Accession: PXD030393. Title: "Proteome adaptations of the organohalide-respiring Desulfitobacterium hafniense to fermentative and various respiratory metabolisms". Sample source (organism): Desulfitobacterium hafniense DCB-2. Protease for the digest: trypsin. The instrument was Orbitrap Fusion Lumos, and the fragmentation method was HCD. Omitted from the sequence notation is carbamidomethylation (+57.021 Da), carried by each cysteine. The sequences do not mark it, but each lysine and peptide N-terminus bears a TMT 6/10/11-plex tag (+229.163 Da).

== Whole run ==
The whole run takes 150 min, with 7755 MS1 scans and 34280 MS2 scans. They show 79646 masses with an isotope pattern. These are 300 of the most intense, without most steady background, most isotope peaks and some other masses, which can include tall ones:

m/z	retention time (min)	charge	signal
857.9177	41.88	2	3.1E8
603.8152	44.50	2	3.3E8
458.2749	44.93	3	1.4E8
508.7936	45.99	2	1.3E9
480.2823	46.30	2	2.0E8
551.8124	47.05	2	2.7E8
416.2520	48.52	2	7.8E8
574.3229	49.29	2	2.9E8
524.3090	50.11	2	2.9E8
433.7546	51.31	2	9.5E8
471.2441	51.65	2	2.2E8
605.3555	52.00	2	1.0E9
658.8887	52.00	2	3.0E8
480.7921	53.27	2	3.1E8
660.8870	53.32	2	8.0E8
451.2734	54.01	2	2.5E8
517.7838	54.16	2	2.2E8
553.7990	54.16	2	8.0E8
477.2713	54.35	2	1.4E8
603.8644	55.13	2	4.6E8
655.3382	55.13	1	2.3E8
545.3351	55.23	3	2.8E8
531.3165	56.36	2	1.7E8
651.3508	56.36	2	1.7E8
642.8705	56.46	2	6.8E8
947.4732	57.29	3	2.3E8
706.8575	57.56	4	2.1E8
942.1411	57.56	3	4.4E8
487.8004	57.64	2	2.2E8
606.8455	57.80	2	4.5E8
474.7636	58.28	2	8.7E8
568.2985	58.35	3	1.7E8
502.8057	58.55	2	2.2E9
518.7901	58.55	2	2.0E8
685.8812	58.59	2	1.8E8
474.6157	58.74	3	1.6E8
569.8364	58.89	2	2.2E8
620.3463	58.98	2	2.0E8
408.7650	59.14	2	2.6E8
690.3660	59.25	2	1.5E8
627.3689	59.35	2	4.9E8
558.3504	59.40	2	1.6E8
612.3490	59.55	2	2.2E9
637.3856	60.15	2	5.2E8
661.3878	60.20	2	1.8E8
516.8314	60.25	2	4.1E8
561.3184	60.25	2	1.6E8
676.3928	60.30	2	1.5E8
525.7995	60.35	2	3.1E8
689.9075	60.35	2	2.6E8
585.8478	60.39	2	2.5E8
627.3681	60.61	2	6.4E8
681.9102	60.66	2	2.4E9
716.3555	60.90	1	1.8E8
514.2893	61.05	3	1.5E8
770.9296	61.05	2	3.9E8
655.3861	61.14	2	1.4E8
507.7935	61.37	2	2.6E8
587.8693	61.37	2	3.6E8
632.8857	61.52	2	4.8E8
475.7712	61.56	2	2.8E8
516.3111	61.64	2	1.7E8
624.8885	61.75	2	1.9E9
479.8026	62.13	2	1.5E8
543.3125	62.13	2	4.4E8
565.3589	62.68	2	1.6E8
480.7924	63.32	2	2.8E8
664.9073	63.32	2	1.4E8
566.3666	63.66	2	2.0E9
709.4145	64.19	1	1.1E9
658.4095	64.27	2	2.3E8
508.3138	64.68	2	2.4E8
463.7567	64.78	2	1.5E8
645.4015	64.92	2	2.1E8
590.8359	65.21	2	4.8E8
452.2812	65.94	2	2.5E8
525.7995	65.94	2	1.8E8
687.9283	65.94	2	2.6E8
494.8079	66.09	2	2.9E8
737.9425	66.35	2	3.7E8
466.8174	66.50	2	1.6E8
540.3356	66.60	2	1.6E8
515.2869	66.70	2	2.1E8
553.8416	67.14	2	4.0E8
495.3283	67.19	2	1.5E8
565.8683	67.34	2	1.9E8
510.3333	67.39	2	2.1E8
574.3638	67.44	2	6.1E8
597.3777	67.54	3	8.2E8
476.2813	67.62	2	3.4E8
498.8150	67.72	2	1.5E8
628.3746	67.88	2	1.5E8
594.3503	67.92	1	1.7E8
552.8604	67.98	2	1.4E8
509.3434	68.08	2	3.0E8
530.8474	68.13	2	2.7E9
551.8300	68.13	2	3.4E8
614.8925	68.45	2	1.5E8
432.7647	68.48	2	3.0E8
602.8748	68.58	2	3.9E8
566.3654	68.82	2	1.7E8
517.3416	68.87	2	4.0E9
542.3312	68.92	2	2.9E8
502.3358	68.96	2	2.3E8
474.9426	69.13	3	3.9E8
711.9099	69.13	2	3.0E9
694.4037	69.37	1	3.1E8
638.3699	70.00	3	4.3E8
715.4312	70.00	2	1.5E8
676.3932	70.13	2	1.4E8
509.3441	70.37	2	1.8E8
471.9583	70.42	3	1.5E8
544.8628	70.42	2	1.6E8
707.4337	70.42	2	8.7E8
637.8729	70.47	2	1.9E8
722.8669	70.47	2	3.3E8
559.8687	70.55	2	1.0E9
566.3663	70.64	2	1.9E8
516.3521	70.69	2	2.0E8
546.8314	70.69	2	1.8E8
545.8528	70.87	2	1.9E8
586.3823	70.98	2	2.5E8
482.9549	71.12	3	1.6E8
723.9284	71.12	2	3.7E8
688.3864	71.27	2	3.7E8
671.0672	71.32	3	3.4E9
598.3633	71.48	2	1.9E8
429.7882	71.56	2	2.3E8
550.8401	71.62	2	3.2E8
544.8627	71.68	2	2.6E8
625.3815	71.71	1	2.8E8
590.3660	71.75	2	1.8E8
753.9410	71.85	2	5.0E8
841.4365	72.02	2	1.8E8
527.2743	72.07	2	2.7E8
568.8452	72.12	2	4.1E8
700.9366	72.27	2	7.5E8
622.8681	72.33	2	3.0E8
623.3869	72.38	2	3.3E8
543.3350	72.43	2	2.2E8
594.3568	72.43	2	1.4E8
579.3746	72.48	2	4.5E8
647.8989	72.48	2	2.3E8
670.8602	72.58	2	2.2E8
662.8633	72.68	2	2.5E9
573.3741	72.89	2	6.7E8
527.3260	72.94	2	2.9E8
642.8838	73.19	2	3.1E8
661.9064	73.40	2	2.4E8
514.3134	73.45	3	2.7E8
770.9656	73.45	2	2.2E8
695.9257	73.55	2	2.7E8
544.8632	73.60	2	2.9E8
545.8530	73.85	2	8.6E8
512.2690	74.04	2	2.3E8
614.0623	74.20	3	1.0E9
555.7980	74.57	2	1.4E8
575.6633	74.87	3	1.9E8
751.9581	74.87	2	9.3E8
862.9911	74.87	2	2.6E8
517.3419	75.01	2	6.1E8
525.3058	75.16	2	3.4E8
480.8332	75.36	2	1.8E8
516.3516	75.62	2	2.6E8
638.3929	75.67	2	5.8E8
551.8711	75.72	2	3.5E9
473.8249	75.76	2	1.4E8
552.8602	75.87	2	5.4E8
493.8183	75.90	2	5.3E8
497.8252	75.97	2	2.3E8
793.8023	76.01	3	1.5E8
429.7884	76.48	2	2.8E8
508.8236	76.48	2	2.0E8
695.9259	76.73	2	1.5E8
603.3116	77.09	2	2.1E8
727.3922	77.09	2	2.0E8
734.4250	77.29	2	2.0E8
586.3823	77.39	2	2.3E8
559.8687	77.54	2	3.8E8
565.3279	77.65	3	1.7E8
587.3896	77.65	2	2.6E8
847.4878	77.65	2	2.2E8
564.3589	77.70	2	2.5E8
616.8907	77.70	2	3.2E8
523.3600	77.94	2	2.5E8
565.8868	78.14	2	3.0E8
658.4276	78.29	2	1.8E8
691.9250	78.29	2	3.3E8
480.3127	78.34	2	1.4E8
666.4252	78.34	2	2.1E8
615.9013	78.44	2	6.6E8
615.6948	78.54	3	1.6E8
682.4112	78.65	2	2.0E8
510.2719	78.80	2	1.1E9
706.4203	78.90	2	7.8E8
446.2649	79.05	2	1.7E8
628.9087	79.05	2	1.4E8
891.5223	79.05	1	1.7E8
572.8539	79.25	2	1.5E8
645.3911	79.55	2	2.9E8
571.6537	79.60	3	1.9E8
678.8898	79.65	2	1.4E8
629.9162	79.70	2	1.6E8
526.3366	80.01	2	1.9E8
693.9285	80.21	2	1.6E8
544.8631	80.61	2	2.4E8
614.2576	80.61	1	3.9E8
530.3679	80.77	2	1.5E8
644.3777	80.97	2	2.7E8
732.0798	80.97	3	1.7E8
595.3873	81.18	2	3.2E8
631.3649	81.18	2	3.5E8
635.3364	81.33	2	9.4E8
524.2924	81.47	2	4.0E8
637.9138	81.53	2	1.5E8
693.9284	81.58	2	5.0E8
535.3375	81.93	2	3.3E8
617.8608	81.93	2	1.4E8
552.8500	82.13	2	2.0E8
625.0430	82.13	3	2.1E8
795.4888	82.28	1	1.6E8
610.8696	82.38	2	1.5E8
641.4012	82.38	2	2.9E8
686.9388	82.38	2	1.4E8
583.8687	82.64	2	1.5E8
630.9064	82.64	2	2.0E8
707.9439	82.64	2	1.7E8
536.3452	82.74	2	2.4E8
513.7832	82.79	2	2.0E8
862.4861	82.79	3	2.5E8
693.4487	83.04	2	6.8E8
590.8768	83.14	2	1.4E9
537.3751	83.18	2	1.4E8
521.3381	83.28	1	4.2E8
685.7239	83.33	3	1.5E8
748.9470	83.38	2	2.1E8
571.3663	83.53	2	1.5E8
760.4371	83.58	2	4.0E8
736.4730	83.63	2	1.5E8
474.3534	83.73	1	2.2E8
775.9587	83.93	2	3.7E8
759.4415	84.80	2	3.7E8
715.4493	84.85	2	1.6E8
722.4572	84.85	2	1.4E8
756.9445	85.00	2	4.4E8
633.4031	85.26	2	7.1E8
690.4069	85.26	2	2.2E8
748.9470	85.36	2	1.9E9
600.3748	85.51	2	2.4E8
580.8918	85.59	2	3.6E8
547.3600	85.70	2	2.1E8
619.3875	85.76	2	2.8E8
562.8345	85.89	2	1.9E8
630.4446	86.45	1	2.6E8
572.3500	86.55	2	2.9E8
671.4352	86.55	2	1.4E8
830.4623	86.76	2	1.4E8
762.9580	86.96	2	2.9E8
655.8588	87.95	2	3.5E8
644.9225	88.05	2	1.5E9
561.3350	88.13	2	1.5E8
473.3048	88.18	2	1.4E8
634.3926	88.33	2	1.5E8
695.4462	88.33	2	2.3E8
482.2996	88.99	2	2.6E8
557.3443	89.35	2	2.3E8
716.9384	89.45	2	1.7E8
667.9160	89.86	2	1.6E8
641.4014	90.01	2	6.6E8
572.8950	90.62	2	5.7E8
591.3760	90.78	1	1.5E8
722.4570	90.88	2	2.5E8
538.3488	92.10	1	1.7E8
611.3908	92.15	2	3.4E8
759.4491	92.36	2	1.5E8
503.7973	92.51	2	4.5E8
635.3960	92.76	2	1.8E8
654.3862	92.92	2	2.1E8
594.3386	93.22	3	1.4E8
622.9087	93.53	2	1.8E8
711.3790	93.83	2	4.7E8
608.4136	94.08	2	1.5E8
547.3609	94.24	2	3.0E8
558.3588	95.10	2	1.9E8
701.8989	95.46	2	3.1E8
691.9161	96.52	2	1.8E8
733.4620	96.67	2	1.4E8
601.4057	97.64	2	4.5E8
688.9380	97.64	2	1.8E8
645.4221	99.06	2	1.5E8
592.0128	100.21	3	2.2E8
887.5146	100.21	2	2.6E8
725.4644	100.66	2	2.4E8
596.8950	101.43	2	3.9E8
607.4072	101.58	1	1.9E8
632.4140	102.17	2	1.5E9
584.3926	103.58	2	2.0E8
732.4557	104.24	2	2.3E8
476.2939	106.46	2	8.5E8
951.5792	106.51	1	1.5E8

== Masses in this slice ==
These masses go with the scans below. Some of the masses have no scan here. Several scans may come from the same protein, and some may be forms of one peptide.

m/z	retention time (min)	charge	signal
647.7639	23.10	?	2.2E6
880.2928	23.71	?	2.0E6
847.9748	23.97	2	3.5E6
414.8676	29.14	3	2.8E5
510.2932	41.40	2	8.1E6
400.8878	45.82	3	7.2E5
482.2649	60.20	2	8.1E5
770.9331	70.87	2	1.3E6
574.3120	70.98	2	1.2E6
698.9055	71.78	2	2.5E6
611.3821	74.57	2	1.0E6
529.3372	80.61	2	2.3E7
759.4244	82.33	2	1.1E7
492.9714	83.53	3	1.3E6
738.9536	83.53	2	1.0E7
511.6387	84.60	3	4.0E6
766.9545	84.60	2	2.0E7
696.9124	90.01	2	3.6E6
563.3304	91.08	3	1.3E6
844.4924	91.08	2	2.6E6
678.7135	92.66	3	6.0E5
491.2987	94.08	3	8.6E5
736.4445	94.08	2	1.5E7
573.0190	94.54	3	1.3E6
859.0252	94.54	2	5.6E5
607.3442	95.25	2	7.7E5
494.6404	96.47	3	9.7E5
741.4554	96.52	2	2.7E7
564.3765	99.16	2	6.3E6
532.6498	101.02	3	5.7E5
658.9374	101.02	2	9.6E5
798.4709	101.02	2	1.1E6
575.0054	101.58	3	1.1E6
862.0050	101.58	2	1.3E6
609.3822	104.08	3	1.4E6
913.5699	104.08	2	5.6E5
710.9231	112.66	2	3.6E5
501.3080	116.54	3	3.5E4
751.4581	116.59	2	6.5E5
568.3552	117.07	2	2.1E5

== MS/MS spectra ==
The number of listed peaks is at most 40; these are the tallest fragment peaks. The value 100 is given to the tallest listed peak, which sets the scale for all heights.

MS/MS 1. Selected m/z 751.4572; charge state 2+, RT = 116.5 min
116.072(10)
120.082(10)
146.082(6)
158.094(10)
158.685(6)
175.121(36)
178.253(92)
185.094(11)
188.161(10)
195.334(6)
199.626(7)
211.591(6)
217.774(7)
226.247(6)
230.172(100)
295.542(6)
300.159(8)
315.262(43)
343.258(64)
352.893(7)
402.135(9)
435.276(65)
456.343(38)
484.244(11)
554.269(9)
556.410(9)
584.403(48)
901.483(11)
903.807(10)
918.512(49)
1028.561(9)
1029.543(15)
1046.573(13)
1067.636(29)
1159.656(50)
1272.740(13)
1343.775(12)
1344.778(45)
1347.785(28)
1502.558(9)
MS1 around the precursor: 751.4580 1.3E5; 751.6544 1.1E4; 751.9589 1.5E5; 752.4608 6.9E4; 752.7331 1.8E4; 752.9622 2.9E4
Ranking:
#1 IIQPSLADFLR | 0.99
From: Flagellar hook-associated protein 3 (Dhaf_4194, B8FTV9)
Peaks accounted for:
- 120.08: immonium F
- 158.09: y1-NH3
- 175.12: y1
- 185.09: internal-PS
- 230.17: intact tag
- 300.16: internal-LAD
- 315.26: a1
- 343.26: b1
- 435.28: y3
- 456.34: b2
- 484.24: internal-PSLAD
- 556.41: a3
- 584.40: b3
- 901.48: y8-NH3
- 918.51: y8
- 1028.56: y9-H2O
- 1029.54: y9-NH3
- 1046.57: y9
- 1067.64: b8
- 1159.66: y10

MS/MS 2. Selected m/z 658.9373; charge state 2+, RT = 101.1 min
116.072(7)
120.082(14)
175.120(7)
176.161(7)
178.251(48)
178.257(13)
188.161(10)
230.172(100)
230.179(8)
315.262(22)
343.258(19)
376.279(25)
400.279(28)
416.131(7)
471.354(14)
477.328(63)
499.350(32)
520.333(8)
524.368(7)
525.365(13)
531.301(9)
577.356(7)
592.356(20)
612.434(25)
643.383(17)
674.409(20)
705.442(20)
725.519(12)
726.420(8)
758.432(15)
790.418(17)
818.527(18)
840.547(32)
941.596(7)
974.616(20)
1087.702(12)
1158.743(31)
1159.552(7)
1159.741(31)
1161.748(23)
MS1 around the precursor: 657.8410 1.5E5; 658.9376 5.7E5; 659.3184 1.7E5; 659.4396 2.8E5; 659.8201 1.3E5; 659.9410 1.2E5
Ranking:
#1 LGVLLDTK | 0.99
From: Pyruvate kinase (Dhaf_2755, B8FWG8)
Peaks accounted for:
- 230.17: intact tag
- 315.26: a1
- 343.26: b1
- 376.28: y1
- 400.28: b2
- 471.35: a3
- 477.33: y2
- 499.35: b3
- 592.36: y3
- 612.43: b4
- 705.44: y4
- 725.52: b5
- 818.53: y5
- 840.55: b6
- 941.60: b7
- 974.62: y7

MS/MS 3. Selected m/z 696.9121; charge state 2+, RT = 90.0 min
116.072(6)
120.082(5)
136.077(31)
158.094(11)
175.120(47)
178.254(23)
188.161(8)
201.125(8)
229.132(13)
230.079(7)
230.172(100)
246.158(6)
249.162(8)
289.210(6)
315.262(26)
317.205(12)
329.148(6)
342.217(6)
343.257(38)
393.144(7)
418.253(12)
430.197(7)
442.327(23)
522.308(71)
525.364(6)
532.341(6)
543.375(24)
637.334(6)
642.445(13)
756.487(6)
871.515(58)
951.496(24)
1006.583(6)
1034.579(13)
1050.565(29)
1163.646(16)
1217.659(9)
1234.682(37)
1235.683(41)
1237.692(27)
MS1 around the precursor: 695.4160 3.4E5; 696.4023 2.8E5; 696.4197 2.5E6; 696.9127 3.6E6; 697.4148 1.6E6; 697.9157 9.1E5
Ranking:
#1 IVTVNDYLAR | 0.99
From: Protein translocase subunit SecA (secA, Q24MT3)
Peaks accounted for:
- 136.08: immonium Y
- 158.09: y1-NH3
- 175.12: y1
- 201.13: internal-VT
- 229.13: y2-NH3
- 230.08: internal-ND
- 230.17: intact tag
- 246.16: y2
- 315.26: a1
- 329.15: internal-VND
- 342.22: y3-NH3
- 343.26: b1
- 393.14: internal-NDY
- 430.20: internal-TVND
- 442.33: b2
- 522.31: y4
- 525.36: b3-H2O
- 543.38: b3
- 637.33: y5
- 642.45: b4
- 756.49: b5
- 871.52: b6
- 951.50: y8
- 1006.58: a7
- 1034.58: b7
- 1050.57: y9

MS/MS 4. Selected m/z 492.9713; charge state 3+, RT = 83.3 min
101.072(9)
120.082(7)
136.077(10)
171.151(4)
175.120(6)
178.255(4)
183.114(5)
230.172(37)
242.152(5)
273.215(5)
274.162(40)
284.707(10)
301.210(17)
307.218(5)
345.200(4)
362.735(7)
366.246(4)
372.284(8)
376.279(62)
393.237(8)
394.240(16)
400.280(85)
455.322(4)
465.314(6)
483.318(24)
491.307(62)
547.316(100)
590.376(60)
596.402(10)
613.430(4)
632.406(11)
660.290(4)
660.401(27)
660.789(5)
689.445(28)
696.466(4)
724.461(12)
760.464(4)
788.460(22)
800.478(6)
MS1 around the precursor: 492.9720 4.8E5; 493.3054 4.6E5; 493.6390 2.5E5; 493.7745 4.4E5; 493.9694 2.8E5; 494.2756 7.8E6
Ranking:
#1 AVM(ox)LQVVDK | 0.99
From: Protein translocase subunit SecA (secA, Q24MT3)
Peaks accounted for:
- 101.07: immonium Q
- 230.17: intact tag
- 242.15: internal-LQ
- 273.22: a1
- 301.21: b1
- 372.28: a2
- 376.28: y1
- 400.28: b2
- 483.32: b3-CH4SO
- 491.31: y2
- 547.32: b3
- 590.38: y3
- 596.40: b4-CH4SO
- 632.41: a4
- 660.40: b4
- 689.45: y4
- 724.46: b5-CH4SO
- 760.46: a5
- 788.46: b5
- 800.48: y5-NH3

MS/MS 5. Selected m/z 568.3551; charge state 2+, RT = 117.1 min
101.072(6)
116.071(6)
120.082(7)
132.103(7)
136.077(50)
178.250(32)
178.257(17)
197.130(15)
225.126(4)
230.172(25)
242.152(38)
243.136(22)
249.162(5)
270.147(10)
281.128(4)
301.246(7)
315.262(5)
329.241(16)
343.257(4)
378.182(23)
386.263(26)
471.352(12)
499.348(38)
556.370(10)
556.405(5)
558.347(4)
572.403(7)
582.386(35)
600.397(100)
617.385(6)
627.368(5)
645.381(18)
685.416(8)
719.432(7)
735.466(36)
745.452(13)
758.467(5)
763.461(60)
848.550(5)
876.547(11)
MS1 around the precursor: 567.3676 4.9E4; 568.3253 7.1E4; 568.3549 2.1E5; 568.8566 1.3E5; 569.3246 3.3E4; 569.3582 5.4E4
Ranking:
#1 VGITYLQL | 0.99
From: Pyruvate kinase (Dhaf_2755, B8FWG8)
Peaks accounted for:
- 101.07: immonium Q
- 132.10: y1
- 136.08: immonium Y
- 230.17: intact tag
- 242.15: y2-H2O
- 243.14: y2-NH3
- 301.25: a1
- 329.24: b1
- 386.26: b2
- 471.35: a3
- 499.35: b3
- 572.40: a4
- 582.39: b4-H2O
- 600.40: b4
- 735.47: a5
- 745.45: b5-H2O
- 763.46: b5
- 848.55: a6
- 876.55: b6

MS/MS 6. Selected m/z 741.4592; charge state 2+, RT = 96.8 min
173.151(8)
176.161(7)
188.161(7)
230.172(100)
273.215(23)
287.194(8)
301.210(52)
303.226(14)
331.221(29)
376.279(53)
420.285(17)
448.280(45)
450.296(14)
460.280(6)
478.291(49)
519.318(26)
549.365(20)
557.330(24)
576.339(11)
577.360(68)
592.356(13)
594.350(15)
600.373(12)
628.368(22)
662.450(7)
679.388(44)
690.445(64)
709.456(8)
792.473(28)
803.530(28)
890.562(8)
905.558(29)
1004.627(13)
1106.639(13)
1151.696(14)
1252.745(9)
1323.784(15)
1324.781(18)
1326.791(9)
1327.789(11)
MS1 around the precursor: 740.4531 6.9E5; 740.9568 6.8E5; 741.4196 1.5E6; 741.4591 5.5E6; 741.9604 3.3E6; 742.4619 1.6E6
Ranking:
#1 TFVLISTDK | 0.99
From: Polysaccharide biosynthesis protein CapD (Dhaf_4505, B8FWK8)
Peaks accounted for:
- 230.17: intact tag
- 303.23: a1
- 331.22: b1
- 376.28: y1
- 450.30: a2
- 460.28: b2-H2O
- 478.29: b2
- 549.37: a3
- 577.36: b3
- 592.36: y3
- 662.45: a4
- 679.39: y4
- 690.45: b4
- 792.47: y5
- 803.53: b5
- 890.56: b6
- 905.56: y6
- 1004.63: y7
- 1106.64: b8
- 1151.70: y8

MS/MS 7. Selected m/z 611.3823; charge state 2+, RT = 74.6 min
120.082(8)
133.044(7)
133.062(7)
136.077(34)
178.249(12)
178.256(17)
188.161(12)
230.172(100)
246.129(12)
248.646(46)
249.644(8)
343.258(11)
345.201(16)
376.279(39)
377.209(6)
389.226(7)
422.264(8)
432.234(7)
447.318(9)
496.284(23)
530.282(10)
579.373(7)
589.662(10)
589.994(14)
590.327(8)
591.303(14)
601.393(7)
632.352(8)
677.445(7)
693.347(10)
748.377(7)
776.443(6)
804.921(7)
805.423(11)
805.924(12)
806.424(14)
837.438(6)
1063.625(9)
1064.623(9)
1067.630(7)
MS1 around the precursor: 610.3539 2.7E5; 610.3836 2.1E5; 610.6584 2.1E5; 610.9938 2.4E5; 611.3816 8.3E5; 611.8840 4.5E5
Ranking:
#1 DSISLTK | 0.90
From: DUF2974 domain-containing protein (Dhaf_0866, B8FX43)
Peaks accounted for:
- 230.17: intact tag
- 345.20: b1
- 376.28: y1
- 432.23: b2
- 632.35: b4
- 677.45: y4

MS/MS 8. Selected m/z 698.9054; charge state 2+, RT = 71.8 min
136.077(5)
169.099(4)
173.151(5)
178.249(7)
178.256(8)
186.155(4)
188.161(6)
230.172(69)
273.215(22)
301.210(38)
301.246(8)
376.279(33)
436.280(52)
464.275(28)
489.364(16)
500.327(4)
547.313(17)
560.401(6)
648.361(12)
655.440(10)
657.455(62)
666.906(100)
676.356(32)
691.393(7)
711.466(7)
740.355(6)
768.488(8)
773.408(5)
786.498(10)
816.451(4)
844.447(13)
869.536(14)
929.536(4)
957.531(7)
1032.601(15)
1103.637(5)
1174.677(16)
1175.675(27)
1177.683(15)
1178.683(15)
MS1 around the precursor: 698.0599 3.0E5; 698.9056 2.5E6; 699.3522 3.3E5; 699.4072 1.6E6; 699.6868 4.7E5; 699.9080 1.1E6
Ranking:
#1 AYM(ox)EPALK | 0.99
From: Fumarate reductase/succinate dehydrogenase flavoprotein domain protein (Dhaf_1103, B8FZT9)
Peaks accounted for:
- 136.08: immonium Y
- 230.17: intact tag
- 273.22: a1
- 301.21: b1
- 376.28: y1
- 436.28: a2
- 464.28: b2
- 489.36: y2
- 547.31: b3-CH4SO
- 560.40: y3
- 657.46: y4
- 666.91: precursor-CH4SO^2
- 676.36: b4-CH4SO
- 740.36: b4
- 768.49: y5-H2O
- 773.41: b5-CH4SO
- 786.50: y5
- 844.45: b6-CH4SO
- 869.54: y6-CH4SO
- 957.53: b7-CH4SO
- 1032.60: y7-CH4SO

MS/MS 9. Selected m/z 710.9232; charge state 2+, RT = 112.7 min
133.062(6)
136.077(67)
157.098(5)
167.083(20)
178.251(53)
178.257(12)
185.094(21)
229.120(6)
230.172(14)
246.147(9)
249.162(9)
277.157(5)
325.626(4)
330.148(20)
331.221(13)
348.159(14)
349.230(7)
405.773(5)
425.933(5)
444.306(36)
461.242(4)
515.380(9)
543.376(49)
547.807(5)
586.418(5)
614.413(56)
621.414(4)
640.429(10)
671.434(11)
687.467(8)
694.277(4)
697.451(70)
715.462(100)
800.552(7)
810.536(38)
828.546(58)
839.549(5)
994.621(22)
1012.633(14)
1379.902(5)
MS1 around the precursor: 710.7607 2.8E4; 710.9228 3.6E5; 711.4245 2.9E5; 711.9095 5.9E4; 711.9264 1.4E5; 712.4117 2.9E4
Ranking:
#1 TLVATLPSYLN | 0.99
From: Protein translocase subunit SecA (secA, Q24MT3)
Peaks accounted for:
- 133.06: y1
- 136.08: immonium Y
- 157.10: internal-PS-CO
- 167.08: internal-PS-H2O
- 185.09: internal-PS
- 229.12: y2-NH3
- 230.17: intact tag
- 246.15: y2
- 249.16: internal-YL-CO
- 277.16: internal-YL
- 330.15: internal-PSY-H2O
- 331.22: b1
- 348.16: internal-PSY
- 444.31: b2
- 461.24: internal-LPSY
- 515.38: a3
- 543.38: b3
- 586.42: a4
- 614.41: b4
- 687.47: a5
- 697.45: b5-H2O
- 715.46: b5
- 800.55: a6
- 810.54: b6-H2O
- 828.55: b6
- 994.62: b8-H2O
- 1012.63: b8

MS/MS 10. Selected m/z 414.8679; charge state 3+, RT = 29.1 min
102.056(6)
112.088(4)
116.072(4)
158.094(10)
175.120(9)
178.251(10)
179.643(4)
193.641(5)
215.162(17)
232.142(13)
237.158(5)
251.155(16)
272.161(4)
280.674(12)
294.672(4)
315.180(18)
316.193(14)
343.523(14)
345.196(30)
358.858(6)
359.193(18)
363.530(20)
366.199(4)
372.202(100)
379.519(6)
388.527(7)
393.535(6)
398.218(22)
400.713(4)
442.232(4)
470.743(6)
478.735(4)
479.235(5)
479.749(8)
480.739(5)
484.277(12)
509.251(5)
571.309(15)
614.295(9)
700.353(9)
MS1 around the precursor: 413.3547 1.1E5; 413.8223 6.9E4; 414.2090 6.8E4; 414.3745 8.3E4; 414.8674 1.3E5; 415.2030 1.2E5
Ranking:
#1 RDSEM(ox)M(ox)GR | 0.99
From: Protein translocase subunit SecA (secA, Q24MT3)
Peaks accounted for:
- 102.06: immonium E
- 112.09: immonium R-NH3
- 158.09: y1-NH3
- 175.12: y1
- 193.64: b1^2
- 232.14: y2
- 251.16: b2^2
- 294.67: b3^2
- 315.18: y3-CH4SO
- 359.19: b4^2
- 393.54: precursor-CH4SO^3
- 484.28: b2-NH3
- 571.31: b3-NH3
- 700.35: b4-NH3

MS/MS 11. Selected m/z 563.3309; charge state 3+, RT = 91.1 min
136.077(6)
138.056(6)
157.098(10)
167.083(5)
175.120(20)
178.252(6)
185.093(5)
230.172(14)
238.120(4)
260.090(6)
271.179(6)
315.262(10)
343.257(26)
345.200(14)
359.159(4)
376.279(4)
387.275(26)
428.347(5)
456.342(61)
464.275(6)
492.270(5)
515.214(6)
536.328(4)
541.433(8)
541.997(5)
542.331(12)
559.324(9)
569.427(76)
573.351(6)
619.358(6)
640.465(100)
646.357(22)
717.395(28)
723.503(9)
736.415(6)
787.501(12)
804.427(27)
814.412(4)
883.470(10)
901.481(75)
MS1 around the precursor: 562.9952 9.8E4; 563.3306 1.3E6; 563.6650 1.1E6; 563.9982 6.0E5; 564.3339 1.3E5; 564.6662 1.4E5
Ranking:
#1 IIIAM(ox)PSASGDVIR | 0.99
From: Polysaccharide biosynthesis protein CapD (Dhaf_4505, B8FWK8)
Peaks accounted for:
- 157.10: internal-PS-CO
- 167.08: internal-PS-H2O
- 175.12: y1
- 185.09: internal-PS
- 230.17: intact tag
- 260.09: internal-SGD
- 271.18: y2-NH3
- 315.26: a1
- 343.26: b1
- 359.16: internal-SGDV
- 387.28: y3
- 428.35: a2
- 456.34: b2
- 515.21: internal-PSASGD
- 541.43: a3
- 542.00: precursor-CH4SO^3
- 559.32: y5
- 569.43: b3
- 640.47: b4
- 646.36: y6
- 717.40: y7
- 723.50: b5-CH4SO
- 787.50: b5
- 804.43: y8
- 883.47: y9-H2O
- 901.48: y9

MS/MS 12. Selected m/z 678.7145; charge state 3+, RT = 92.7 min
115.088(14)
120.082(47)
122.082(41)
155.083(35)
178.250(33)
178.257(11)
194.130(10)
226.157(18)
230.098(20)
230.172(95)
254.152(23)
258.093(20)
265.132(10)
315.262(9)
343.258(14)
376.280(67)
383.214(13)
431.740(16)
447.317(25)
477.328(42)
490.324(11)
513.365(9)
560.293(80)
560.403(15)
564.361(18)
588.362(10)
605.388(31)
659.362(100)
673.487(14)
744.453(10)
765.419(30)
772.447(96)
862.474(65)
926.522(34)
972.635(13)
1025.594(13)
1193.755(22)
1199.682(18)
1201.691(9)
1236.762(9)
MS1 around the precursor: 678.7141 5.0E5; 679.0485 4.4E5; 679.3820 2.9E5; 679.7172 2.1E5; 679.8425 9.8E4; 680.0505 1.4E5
Ranking:
#1 NSEVLPGVFPCQTK | 0.99
From: Fumarate reductase/succinate dehydrogenase flavoprotein domain protein (Dhaf_1103, B8FZT9)
Peaks accounted for:
- 120.08: immonium F
- 155.08: internal-PG
- 230.10: internal-PC-CO
- 230.17: intact tag
- 254.15: internal-PGV
- 258.09: internal-PC
- 376.28: y1
- 383.21: y4^2
- 431.74: y5^2
- 477.33: y2
- 560.29: b3
- 588.36: y3-NH3
- 605.39: y3
- 659.36: b4
- 744.45: a5
- 765.42: y4
- 772.45: b5
- 862.47: y5
- 926.52: b7
- 1025.59: b8

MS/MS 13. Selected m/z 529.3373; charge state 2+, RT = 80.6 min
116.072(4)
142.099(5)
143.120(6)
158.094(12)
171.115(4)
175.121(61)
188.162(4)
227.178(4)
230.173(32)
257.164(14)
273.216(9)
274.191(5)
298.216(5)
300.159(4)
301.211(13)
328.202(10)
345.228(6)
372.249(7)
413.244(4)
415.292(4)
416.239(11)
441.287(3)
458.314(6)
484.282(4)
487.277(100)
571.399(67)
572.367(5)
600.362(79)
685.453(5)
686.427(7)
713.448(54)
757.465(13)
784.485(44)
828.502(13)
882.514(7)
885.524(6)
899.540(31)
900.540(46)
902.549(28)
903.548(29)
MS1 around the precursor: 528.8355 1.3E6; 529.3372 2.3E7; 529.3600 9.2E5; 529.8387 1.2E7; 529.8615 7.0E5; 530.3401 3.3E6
Ranking:
#1 AADILAVR | 0.99
From: Pyruvate kinase (Dhaf_2755, B8FWG8)
Peaks accounted for:
- 143.12: internal-AV-CO
- 158.09: y1-NH3
- 171.12: internal-AV
- 175.12: y1
- 227.18: internal-IL
- 230.17: intact tag
- 257.16: y2-NH3
- 273.22: a1
- 274.19: y2
- 298.22: internal-ILA
- 300.16: internal-ADI
- 301.21: b1
- 328.20: y3-NH3
- 345.23: y3
- 372.25: b2
- 413.24: internal-ADIL
- 441.29: y4-NH3
- 458.31: y4
- 487.28: b3
- 571.40: y5
- 572.37: a4
- 600.36: b4
- 685.45: a5
- 686.43: y6
- 713.45: b5
- 757.47: y7
- 784.49: b6

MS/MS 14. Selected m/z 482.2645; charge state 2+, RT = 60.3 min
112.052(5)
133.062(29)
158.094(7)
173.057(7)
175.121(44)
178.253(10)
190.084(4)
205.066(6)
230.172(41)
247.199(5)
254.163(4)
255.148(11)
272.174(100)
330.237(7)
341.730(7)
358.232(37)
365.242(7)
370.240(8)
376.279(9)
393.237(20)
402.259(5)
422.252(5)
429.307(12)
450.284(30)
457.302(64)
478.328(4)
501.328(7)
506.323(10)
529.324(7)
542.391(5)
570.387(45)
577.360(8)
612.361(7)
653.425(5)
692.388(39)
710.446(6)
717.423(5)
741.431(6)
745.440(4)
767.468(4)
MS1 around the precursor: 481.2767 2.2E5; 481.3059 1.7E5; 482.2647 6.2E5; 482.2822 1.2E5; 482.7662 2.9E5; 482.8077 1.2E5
Ranking:
#1 QVLM(ox)GGN | 0.99
From: Protein translocase subunit SecA (secA, Q24MT3)
Peaks accounted for:
- 133.06: y1
- 173.06: y2-NH3
- 190.08: y2
- 230.17: intact tag
- 330.24: a1
- 358.23: b1
- 429.31: a2
- 457.30: b2
- 542.39: a3
- 570.39: b3
- 653.43: b4-CH4SO
- 710.45: b5-CH4SO
- 717.42: b4
- 767.47: b6-CH4SO

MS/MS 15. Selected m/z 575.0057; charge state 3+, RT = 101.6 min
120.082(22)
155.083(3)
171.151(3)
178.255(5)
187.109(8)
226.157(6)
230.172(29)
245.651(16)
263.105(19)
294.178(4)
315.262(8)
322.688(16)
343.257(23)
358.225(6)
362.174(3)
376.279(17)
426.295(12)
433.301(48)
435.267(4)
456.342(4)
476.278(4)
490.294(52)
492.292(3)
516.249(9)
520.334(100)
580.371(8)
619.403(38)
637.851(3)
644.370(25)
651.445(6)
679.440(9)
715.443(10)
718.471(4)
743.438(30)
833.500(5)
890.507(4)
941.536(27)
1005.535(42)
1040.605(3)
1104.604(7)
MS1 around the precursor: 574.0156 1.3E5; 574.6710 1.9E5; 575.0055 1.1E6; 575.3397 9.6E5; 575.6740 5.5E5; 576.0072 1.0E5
Ranking:
#1 IM(ox)PGVFDVVSGK | 0.99
From: Polysaccharide biosynthesis protein CapD (Dhaf_4505, B8FWK8)
Peaks accounted for:
- 120.08: immonium F
- 155.08: internal-PG
- 187.11: internal-VS
- 230.17: intact tag
- 263.11: internal-FD
- 315.26: a1
- 343.26: b1
- 362.17: internal-VFD
- 376.28: y1
- 426.30: b2-CH4SO
- 433.30: y2
- 490.29: b2
- 516.25: internal-PGVFD
- 520.33: y3
- 580.37: b4-CH4SO
- 619.40: y4
- 644.37: b4
- 679.44: b5-CH4SO
- 715.44: a5
- 718.47: y5
- 743.44: b5
- 833.50: y6
- 890.51: b6
- 941.54: b7-CH4SO
- 1005.54: b7
- 1040.61: b8-CH4SO
- 1104.60: b8

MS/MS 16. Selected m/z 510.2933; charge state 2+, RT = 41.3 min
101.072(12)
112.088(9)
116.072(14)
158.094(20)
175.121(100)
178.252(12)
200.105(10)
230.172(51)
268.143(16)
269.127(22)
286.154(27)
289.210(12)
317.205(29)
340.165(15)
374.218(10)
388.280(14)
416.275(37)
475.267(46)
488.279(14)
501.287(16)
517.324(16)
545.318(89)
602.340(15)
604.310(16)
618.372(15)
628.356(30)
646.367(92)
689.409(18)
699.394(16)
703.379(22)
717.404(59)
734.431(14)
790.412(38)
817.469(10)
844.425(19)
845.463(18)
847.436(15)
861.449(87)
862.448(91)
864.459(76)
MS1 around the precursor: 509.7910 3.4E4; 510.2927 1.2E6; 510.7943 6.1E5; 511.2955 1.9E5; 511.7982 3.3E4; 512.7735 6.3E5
Ranking:
#1 SVETAQR | 0.99
From: Protein translocase subunit SecA (secA, Q24MT3)
Peaks accounted for:
- 101.07: immonium Q
- 112.09: immonium R-NH3
- 158.09: y1-NH3
- 175.12: y1
- 200.11: internal-AQ
- 230.17: intact tag
- 286.15: y2-NH3
- 289.21: a1
- 317.21: b1
- 374.22: y3
- 388.28: a2
- 416.28: b2
- 475.27: y4
- 501.29: precursor-H2O^2
- 517.32: a3
- 545.32: b3
- 604.31: y5
- 618.37: a4
- 628.36: b4-H2O
- 646.37: b4
- 689.41: a5
- 699.39: b5-H2O
- 703.38: y6
- 717.40: b5
- 817.47: a6
- 845.46: b6

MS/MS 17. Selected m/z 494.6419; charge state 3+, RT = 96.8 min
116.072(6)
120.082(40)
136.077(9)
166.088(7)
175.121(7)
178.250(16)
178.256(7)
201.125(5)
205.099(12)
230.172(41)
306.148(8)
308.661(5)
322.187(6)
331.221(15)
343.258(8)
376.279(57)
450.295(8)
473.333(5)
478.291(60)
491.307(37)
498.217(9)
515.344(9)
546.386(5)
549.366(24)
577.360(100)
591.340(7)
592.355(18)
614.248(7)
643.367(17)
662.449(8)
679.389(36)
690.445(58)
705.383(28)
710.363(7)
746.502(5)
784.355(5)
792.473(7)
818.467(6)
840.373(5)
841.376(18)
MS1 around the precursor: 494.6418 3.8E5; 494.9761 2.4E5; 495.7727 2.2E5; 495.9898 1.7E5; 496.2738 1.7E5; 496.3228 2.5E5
The same neutral mass as scan 6, at another charge and at about the same time. The peaks in common include that scan's b1, b2, b3, b4, y1, y3, y4 and y5.
Ranking:
#1 TFVLISTDK | 0.99
From: Polysaccharide biosynthesis protein CapD (Dhaf_4505, B8FWK8)
Peaks accounted for:
- 120.08: immonium F
- 201.13: internal-IS
- 230.17: intact tag
- 331.22: b1
- 376.28: y1
- 450.30: a2
- 478.29: b2
- 491.31: y2
- 549.37: a3
- 577.36: b3
- 592.36: y3
- 662.45: a4
- 679.39: y4
- 690.45: b4
- 792.47: y5

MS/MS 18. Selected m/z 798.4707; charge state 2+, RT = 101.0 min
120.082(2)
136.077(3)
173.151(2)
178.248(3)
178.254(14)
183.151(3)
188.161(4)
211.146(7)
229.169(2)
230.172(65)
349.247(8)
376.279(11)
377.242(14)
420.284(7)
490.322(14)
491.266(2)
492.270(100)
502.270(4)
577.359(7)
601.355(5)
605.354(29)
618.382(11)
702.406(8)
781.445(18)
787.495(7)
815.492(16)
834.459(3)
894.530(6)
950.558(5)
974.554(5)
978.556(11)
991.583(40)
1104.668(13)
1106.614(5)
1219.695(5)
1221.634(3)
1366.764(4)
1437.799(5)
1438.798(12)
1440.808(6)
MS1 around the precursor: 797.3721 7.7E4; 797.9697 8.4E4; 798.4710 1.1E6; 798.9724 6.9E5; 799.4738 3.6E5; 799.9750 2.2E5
Ranking:
#1 FDLPLYQNK | 0.99
From: Ig-like, group 2 (Dhaf_4447, B8FVQ0)
Peaks accounted for:
- 120.08: immonium F
- 136.08: immonium Y
- 183.15: internal-LP-CO
- 211.15: internal-LP
- 230.17: intact tag
- 349.25: a1
- 376.28: y1
- 377.24: b1
- 490.32: y2
- 492.27: b2
- 502.27: internal-PLYQ
- 577.36: a3
- 601.36: y3-NH3
- 605.35: b3
- 618.38: y3
- 702.41: b4
- 781.45: y4
- 787.50: a5
- 815.49: b5
- 894.53: y5
- 950.56: a6
- 974.55: y6-NH3
- 978.56: b6
- 991.58: y6
- 1104.67: y7
- 1106.61: b7
- 1219.70: y8

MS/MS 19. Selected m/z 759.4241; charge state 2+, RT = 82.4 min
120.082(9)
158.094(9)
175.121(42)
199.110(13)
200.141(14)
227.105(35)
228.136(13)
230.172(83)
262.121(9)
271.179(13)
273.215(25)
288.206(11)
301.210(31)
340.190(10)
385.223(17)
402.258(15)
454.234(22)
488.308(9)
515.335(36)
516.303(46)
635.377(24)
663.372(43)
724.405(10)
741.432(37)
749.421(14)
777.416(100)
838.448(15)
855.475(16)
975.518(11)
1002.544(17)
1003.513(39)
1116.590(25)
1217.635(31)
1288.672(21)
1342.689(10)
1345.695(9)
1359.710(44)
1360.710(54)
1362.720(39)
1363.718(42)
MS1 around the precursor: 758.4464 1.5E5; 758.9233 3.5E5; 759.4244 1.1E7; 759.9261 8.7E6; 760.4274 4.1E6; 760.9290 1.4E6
Ranking:
#1 ATNFNPEINIR | 0.99
From: Saccharopine dehydrogenase (Dhaf_1555, B8FP80)
Peaks accounted for:
- 120.08: immonium F
- 158.09: y1-NH3
- 175.12: y1
- 199.11: internal-PE-CO
- 200.14: internal-IN-CO
- 227.11: internal-PE
- 228.14: internal-IN
- 230.17: intact tag
- 262.12: internal-NF
- 271.18: y2-NH3
- 273.22: a1
- 288.21: y2
- 301.21: b1
- 340.19: internal-PEI
- 385.22: y3-NH3
- 402.26: b2
- 454.23: internal-NPEI
- 488.31: a3
- 515.34: y4
- 516.30: b3
- 635.38: a4
- 663.37: b4
- 724.41: y6-NH3
- 741.43: y6
- 749.42: a5
- 777.42: b5
- 838.45: y7-NH3
- 855.48: y7
- 975.52: a7
- 1002.54: y8
- 1003.51: b7
- 1116.59: b8
- 1217.64: y10

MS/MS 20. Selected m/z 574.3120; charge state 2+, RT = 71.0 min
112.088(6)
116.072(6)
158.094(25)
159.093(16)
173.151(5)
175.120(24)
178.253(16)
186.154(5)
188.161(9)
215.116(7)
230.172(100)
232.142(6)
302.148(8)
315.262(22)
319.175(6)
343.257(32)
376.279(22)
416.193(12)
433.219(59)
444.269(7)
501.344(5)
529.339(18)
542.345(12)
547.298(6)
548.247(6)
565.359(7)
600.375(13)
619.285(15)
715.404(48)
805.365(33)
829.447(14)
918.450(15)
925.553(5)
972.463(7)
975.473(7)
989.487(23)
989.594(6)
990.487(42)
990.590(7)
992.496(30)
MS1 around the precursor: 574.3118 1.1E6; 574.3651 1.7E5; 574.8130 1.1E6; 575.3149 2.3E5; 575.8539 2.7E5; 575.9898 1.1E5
Ranking:
#1 LWADNSGR | 0.99
From: Fumarate reductase/succinate dehydrogenase flavoprotein domain protein (Dhaf_1103, B8FZT9)
Peaks accounted for:
- 112.09: immonium R-NH3
- 158.09: y1-NH3
- 159.09: immonium W
- 175.12: y1
- 215.12: y2-NH3
- 230.17: intact tag
- 232.14: y2
- 302.15: y3-NH3
- 315.26: a1
- 319.18: y3
- 343.26: b1
- 416.19: y4-NH3
- 433.22: y4
- 501.34: a2
- 529.34: b2
- 548.25: y5
- 600.38: b3
- 619.29: y6
- 715.40: b4
- 805.37: y7
- 829.45: b5

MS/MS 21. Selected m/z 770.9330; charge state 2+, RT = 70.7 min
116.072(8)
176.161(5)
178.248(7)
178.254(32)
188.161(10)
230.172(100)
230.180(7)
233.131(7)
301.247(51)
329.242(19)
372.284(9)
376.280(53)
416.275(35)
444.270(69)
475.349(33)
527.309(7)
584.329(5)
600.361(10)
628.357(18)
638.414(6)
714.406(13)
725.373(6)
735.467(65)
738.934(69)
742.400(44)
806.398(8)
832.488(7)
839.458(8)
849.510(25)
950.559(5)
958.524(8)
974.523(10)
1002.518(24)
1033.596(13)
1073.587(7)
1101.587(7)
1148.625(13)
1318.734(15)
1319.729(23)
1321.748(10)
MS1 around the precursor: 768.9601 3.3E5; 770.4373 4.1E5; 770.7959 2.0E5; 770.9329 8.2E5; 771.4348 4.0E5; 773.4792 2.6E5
Ranking:
#1 VDM(ox)TNPYVK | 0.99
From: Ig-like, group 2 (Dhaf_4447, B8FVQ0)
Peaks accounted for:
- 230.17: intact tag
- 301.25: a1
- 329.24: b1
- 376.28: y1
- 416.28: a2
- 444.27: b2
- 475.35: y2
- 527.31: b3-CH4SO
- 628.36: b4-CH4SO
- 638.41: y3
- 735.47: y4
- 738.93: precursor-CH4SO^2
- 742.40: b5-CH4SO
- 806.40: b5
- 832.49: y5-NH3
- 839.46: b6-CH4SO
- 849.51: y5
- 950.56: y6
- 1002.52: b7-CH4SO
- 1033.60: y7-CH4SO
- 1101.59: b8-CH4SO
- 1148.63: y8-CH4SO

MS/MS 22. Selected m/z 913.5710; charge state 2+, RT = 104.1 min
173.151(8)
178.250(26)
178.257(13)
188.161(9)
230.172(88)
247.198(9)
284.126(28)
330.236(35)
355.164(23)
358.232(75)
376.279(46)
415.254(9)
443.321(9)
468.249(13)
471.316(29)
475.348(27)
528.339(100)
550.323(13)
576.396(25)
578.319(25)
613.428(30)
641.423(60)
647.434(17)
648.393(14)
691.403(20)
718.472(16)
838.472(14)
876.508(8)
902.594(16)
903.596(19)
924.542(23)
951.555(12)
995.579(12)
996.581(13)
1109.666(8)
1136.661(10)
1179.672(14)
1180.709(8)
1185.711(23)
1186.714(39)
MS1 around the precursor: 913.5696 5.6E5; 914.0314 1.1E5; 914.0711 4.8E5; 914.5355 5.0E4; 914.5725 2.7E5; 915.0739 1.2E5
Ranking:
#1 QLGLPADALAATVK | 0.99
From: Fumarate reductase/succinate dehydrogenase flavoprotein domain protein (Dhaf_1103, B8FZT9)
Peaks accounted for:
- 230.17: intact tag
- 284.13: internal-PAD
- 330.24: a1
- 355.16: internal-PADA
- 358.23: b1
- 376.28: y1
- 443.32: a2
- 468.25: internal-PADAL
- 471.32: b2
- 475.35: y2
- 528.34: b3
- 576.40: y3
- 613.43: a4
- 641.42: b4
- 647.43: y4
- 718.47: y5
- 902.59: y7
- 924.54: b7
- 995.58: b8
- 996.58: b8 isotope
- 1185.71: y10
Looks chimeric with: QGYIFLLDQSGK [z=2] - b2 415.25, b3 578.32, y4 648.39, b4 691.40, b5 838.47, y6 876.51, b6 951.56, y8 1136.66, b8 1179.67

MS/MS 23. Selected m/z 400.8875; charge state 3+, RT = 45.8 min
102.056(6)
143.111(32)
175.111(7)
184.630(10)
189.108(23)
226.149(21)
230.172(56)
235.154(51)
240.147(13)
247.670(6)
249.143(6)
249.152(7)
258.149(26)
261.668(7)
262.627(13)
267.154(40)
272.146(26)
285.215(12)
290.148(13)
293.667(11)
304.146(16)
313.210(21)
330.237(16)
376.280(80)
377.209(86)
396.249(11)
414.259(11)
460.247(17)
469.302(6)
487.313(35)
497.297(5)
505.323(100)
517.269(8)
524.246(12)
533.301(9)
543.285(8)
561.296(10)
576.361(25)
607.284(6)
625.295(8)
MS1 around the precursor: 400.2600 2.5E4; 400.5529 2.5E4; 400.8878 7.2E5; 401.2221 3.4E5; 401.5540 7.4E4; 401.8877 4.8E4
Ranking: unknown

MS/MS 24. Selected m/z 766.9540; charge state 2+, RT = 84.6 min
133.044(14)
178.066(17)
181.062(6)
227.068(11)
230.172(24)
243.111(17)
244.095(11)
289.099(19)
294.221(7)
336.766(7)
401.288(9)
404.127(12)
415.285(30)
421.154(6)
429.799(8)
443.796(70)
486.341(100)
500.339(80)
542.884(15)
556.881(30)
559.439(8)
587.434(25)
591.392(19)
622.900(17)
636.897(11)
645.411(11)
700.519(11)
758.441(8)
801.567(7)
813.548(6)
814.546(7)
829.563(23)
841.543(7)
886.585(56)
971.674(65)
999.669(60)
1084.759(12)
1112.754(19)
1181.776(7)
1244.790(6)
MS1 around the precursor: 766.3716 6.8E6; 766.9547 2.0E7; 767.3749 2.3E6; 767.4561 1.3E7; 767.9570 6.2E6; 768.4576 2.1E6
Ranking:
#1 KLEGLICQN | 0.99
From: Phosphate transport regulator (Dhaf_4359, B8FVG2)
Peaks accounted for:
- 133.04: immonium C(cam)
- 230.17: intact tag
- 243.11: y2-H2O
- 244.10: y2-NH3
- 289.10: internal-CQ
- 404.13: y3-NH3
- 421.15: y3
- 443.80: b4^2
- 500.34: b5^2
- 556.88: b6^2
- 559.44: a1
- 587.43: b1
- 636.90: b7^2
- 700.52: b2
- 758.44: precursor-NH3^2
- 801.57: a3
- 829.56: b3
- 886.59: b4
- 971.67: a5
- 999.67: b5
- 1084.76: a6
- 1112.75: b6

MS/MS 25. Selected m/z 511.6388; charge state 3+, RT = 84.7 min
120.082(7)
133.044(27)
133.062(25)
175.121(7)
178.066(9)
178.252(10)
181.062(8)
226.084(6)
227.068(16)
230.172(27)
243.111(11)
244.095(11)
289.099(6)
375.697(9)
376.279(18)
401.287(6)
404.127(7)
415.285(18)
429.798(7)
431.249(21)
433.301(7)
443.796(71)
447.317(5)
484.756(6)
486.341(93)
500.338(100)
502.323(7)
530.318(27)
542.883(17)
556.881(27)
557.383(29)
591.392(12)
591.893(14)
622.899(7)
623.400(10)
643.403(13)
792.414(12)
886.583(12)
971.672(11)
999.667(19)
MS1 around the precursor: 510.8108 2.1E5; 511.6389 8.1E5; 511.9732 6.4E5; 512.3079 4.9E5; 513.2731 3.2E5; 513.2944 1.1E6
Same neutral mass as scan 24, at another charge and at about the same time. The peaks in common include that scan's b4, b4^2, b5, b5^2 and b6^2.
Ranking:
#1 KLEGLICQN | 0.99
From: Phosphate transport regulator (Dhaf_4359, B8FVG2)
Peaks accounted for:
- 133.04: immonium C(cam)
- 133.06: y1
- 230.17: intact tag
- 243.11: y2-H2O
- 244.10: y2-NH3
- 404.13: y3-NH3
- 415.29: b3^2
- 443.80: b4^2
- 500.34: b5^2
- 556.88: b6^2
- 557.38: b6^2 isotope
- 886.58: b4
- 971.67: a5
- 999.67: b5

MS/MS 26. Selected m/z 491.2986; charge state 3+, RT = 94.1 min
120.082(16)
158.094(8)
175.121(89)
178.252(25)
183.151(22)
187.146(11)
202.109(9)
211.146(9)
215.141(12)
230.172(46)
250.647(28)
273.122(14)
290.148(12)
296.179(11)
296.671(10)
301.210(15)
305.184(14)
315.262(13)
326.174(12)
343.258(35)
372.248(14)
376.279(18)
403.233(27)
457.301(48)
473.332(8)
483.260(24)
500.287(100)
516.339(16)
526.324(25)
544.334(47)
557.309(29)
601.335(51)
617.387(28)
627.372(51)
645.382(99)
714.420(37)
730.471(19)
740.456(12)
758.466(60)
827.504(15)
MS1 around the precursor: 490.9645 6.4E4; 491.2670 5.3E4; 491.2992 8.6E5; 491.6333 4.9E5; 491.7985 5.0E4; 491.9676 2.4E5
Ranking:
#1 LNSTLITPLDR | 0.99
From: Phosphate transport regulator (Dhaf_4359, B8FVG2)
Peaks accounted for:
- 158.09: y1-NH3
- 175.12: y1
- 183.15: internal-PL-CO
- 187.15: internal-TL-CO
- 211.15: internal-PL
- 215.14: internal-TL
- 230.17: intact tag
- 250.65: y4^2
- 273.12: y2-NH3
- 290.15: y2
- 315.26: a1
- 326.17: internal-PLD
- 343.26: b1
- 403.23: y3
- 457.30: b2
- 483.26: y4-NH3
- 500.29: y4
- 516.34: a3
- 526.32: b3-H2O
- 544.33: b3
- 601.34: y5
- 617.39: a4
- 627.37: b4-H2O
- 645.38: b4
- 714.42: y6
- 730.47: a5
- 740.46: b5-H2O
- 758.47: b5
- 827.50: y7

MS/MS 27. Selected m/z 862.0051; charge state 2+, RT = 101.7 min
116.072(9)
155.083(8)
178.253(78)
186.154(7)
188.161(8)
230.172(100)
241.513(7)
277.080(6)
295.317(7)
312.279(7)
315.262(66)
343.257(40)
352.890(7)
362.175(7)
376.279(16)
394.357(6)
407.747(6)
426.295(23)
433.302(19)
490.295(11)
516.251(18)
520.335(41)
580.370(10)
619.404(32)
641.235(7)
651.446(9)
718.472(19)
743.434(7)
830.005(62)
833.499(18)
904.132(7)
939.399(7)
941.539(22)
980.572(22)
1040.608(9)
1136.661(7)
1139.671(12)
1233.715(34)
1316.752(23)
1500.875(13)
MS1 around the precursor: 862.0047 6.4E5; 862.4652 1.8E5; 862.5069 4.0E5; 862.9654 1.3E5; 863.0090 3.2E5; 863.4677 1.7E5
The same neutral mass as scan 15, at another charge and at about the same time. Recurring here: scan 15's b2, b5, y1, y2, y3, y4, y5 and y6.
Ranking:
#1 IM(ox)PGVFDVVSGK | 0.99
From: Polysaccharide biosynthesis protein CapD (Dhaf_4505, B8FWK8)
Peaks accounted for:
- 155.08: internal-PG
- 230.17: intact tag
- 315.26: a1
- 343.26: b1
- 362.18: internal-VFD
- 376.28: y1
- 426.30: b2-CH4SO
- 433.30: y2
- 490.30: b2
- 516.25: internal-PGVFD
- 520.34: y3
- 580.37: b4-CH4SO
- 619.40: y4
- 718.47: y5
- 743.43: b5
- 830.01: precursor-CH4SO^2
- 833.50: y6
- 941.54: b7-CH4SO
- 980.57: y7
- 1040.61: b8-CH4SO
- 1136.66: y9
- 1139.67: b9-CH4SO
- 1233.72: y10
- 1316.75: y11-CH4SO

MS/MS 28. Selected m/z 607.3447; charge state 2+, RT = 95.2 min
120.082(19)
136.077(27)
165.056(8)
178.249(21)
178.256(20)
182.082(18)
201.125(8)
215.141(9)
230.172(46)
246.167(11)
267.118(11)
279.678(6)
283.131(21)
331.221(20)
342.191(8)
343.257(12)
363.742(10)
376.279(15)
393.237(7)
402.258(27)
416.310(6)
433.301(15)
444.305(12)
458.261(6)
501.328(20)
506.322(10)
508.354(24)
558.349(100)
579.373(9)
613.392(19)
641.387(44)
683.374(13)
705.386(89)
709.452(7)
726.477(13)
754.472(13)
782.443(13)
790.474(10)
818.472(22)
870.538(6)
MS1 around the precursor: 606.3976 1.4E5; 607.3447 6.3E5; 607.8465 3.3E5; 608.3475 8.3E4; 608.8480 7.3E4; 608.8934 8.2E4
Ranking:
#1 TAVGM(ox)IITY | 0.99
From: PAS domain-containing protein (Dhaf_2274, B8FSU4)
Peaks accounted for:
- 136.08: immonium Y
- 182.08: y1
- 215.14: internal-IT
- 230.17: intact tag
- 283.13: y2
- 331.22: b1
- 402.26: b2
- 501.33: b3
- 558.35: b4
- 641.39: b5-CH4SO
- 705.39: b5
- 754.47: b6-CH4SO
- 790.47: a6
- 818.47: b6

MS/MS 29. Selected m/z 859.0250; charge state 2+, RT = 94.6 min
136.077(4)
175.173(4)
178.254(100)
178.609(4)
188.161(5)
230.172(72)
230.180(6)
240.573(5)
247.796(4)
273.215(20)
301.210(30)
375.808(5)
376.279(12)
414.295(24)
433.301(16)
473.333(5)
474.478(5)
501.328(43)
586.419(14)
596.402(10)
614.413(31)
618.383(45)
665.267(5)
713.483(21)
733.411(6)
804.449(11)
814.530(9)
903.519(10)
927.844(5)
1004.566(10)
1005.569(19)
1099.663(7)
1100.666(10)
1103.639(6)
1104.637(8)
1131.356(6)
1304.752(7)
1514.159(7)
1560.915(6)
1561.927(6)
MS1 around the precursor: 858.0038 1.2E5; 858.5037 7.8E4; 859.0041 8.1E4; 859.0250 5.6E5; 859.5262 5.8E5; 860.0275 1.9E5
Ranking:
#1 ALSLVTVADGQGK | 0.99
From: Uncharacterized protein (Dhaf_2896, B8FYJ6)
Peaks accounted for:
- 230.17: intact tag
- 273.22: a1
- 301.21: b1
- 376.28: y1
- 414.30: b2
- 433.30: y2
- 473.33: a3
- 501.33: b3
- 586.42: a4
- 596.40: b4-H2O
- 614.41: b4
- 618.38: y4
- 713.48: b5
- 733.41: y5
- 804.45: y6
- 814.53: b6
- 903.52: y7
- 1004.57: y8
- 1099.66: b9
- 1103.64: y9
- 1104.64: y9 isotope

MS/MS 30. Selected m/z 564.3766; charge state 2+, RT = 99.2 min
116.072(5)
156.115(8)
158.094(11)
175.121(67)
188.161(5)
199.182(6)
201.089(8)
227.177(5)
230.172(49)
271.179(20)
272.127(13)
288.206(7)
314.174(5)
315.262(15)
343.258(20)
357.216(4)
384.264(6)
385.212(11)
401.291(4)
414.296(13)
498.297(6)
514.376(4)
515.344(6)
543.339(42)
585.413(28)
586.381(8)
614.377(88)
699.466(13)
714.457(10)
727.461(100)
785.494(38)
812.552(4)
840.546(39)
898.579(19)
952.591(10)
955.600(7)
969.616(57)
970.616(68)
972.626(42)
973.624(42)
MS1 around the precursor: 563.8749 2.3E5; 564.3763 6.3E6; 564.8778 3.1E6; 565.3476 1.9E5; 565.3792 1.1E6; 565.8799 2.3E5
Ranking:
#1 LAEALILR | 0.99
From: Septicolysin (Dhaf_3591, B8FQS1)
Peaks accounted for:
- 158.09: y1-NH3
- 175.12: y1
- 199.18: internal-LI-CO
- 201.09: internal-AE
- 227.18: internal-LI
- 230.17: intact tag
- 271.18: y2-NH3
- 272.13: internal-AEA
- 288.21: y2
- 314.17: internal-EAL
- 315.26: a1
- 343.26: b1
- 384.26: y3-NH3
- 385.21: internal-AEAL
- 401.29: y3
- 414.30: b2
- 514.38: y4
- 515.34: a3
- 543.34: b3
- 585.41: y5
- 586.38: a4
- 614.38: b4
- 699.47: a5
- 714.46: y6
- 727.46: b5
- 785.49: y7
- 812.55: a6
- 840.55: b6

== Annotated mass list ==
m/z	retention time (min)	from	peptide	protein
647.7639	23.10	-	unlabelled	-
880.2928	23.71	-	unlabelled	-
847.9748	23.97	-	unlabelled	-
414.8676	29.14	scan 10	RDSEM(ox)M(ox)GR	secA
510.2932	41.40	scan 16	SVETAQR	secA
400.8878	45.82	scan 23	unlabelled	-
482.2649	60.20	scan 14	QVLM(ox)GGN	secA
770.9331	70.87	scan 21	VDM(ox)TNPYVK	Ig-like, group 2 (B8FVQ0)
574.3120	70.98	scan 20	LWADNSGR	Fumarate reductase/succinate dehydrogenase flavoprotein domain protein (B8FZT9)
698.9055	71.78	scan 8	AYM(ox)EPALK	Fumarate reductase/succinate dehydrogenase flavoprotein domain protein (B8FZT9)
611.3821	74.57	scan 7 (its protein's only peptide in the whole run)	DSISLTK	DUF2974 domain-containing protein (B8FX43) (rests on one peptide)
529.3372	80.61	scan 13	AADILAVR	Pyruvate kinase (B8FWG8)
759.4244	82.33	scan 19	ATNFNPEINIR	Saccharopine dehydrogenase (B8FP80)
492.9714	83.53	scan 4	AVM(ox)LQVVDK	secA
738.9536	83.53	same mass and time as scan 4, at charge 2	AVM(ox)LQVVDK	secA
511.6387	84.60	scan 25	KLEGLICQN	Phosphate transport regulator (B8FVG2)
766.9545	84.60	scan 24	KLEGLICQN	Phosphate transport regulator (B8FVG2)
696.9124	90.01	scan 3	IVTVNDYLAR	secA
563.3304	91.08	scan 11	IIIAM(ox)PSASGDVIR	Polysaccharide biosynthesis protein CapD (B8FWK8)
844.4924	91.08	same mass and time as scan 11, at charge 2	IIIAM(ox)PSASGDVIR	Polysaccharide biosynthesis protein CapD (B8FWK8)
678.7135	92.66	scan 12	NSEVLPGVFPCQTK	Fumarate reductase/succinate dehydrogenase flavoprotein domain protein (B8FZT9)
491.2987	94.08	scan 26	LNSTLITPLDR	Phosphate transport regulator (B8FVG2)
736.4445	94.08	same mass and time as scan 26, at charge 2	LNSTLITPLDR	Phosphate transport regulator (B8FVG2)
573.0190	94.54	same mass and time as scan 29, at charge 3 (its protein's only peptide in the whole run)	ALSLVTVADGQGK	Uncharacterized protein (B8FYJ6) (rests on one peptide)
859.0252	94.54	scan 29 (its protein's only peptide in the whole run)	ALSLVTVADGQGK	Uncharacterized protein (B8FYJ6) (rests on one peptide)
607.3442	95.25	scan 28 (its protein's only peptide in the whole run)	TAVGM(ox)IITY	PAS domain-containing protein (B8FSU4) (rests on one peptide)
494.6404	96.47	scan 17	TFVLISTDK	Polysaccharide biosynthesis protein CapD (B8FWK8)
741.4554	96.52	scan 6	TFVLISTDK	Polysaccharide biosynthesis protein CapD (B8FWK8)
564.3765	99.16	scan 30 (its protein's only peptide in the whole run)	LAEALILR	Septicolysin (B8FQS1) (rests on one peptide)
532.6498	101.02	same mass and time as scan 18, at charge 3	FDLPLYQNK	Ig-like, group 2 (B8FVQ0)
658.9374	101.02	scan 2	LGVLLDTK	Pyruvate kinase (B8FWG8)
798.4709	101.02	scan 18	FDLPLYQNK	Ig-like, group 2 (B8FVQ0)
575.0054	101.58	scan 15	IM(ox)PGVFDVVSGK	Polysaccharide biosynthesis protein CapD (B8FWK8)
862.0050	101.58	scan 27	IM(ox)PGVFDVVSGK	Polysaccharide biosynthesis protein CapD (B8FWK8)
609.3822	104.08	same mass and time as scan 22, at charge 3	QLGLPADALAATVK	Fumarate reductase/succinate dehydrogenase flavoprotein domain protein (B8FZT9)
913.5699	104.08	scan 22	QLGLPADALAATVK	Fumarate reductase/succinate dehydrogenase flavoprotein domain protein (B8FZT9)
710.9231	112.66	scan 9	TLVATLPSYLN	secA
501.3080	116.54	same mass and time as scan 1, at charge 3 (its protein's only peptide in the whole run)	IIQPSLADFLR	Flagellar hook-associated protein 3 (B8FTV9) (rests on one peptide)
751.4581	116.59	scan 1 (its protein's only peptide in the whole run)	IIQPSLADFLR	Flagellar hook-associated protein 3 (B8FTV9) (rests on one peptide)
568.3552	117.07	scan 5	VGITYLQL	Pyruvate kinase (B8FWG8)

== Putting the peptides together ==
- Scans 2, 5 and 13: 3 peptides of Pyruvate kinase (Dhaf_2755, B8FWG8). These scans cover residues 61-68, 105-112 and 196-203 of its 577 residues.
- Scans 3, 4, 9, 10, 14 and 16: 6 peptides of Protein translocase subunit SecA (secA, Q24MT3). These scans cover residues 106-116, 125-142, 576-582, 615-621 and 713-721 of its 834 residues.
- Scans 6, 11, 15, 17 and 27: 3 peptides of Polysaccharide biosynthesis protein CapD (Dhaf_4505, B8FWK8). These scans cover residues 202-215, 230-241 and 394-402 of its 610 residues.
- Scans 8, 12, 20 and 22: 4 peptides of Fumarate reductase/succinate dehydrogenase flavoprotein domain protein (Dhaf_1103, B8FZT9). These scans cover residues 164-171, 433-446, 452-459 and 475-488 of its 598 residues.
- Scans 18 and 21: 2 peptides of Ig-like, group 2 (Dhaf_4447, B8FVQ0). These scans cover residues 66-74 and 492-500 of its 913 residues.
- Scans 24, 25 and 26: 2 peptides of Phosphate transport regulator (Dhaf_4359, B8FVG2). These scans cover residues 28-36 and 64-74 of its 208 residues.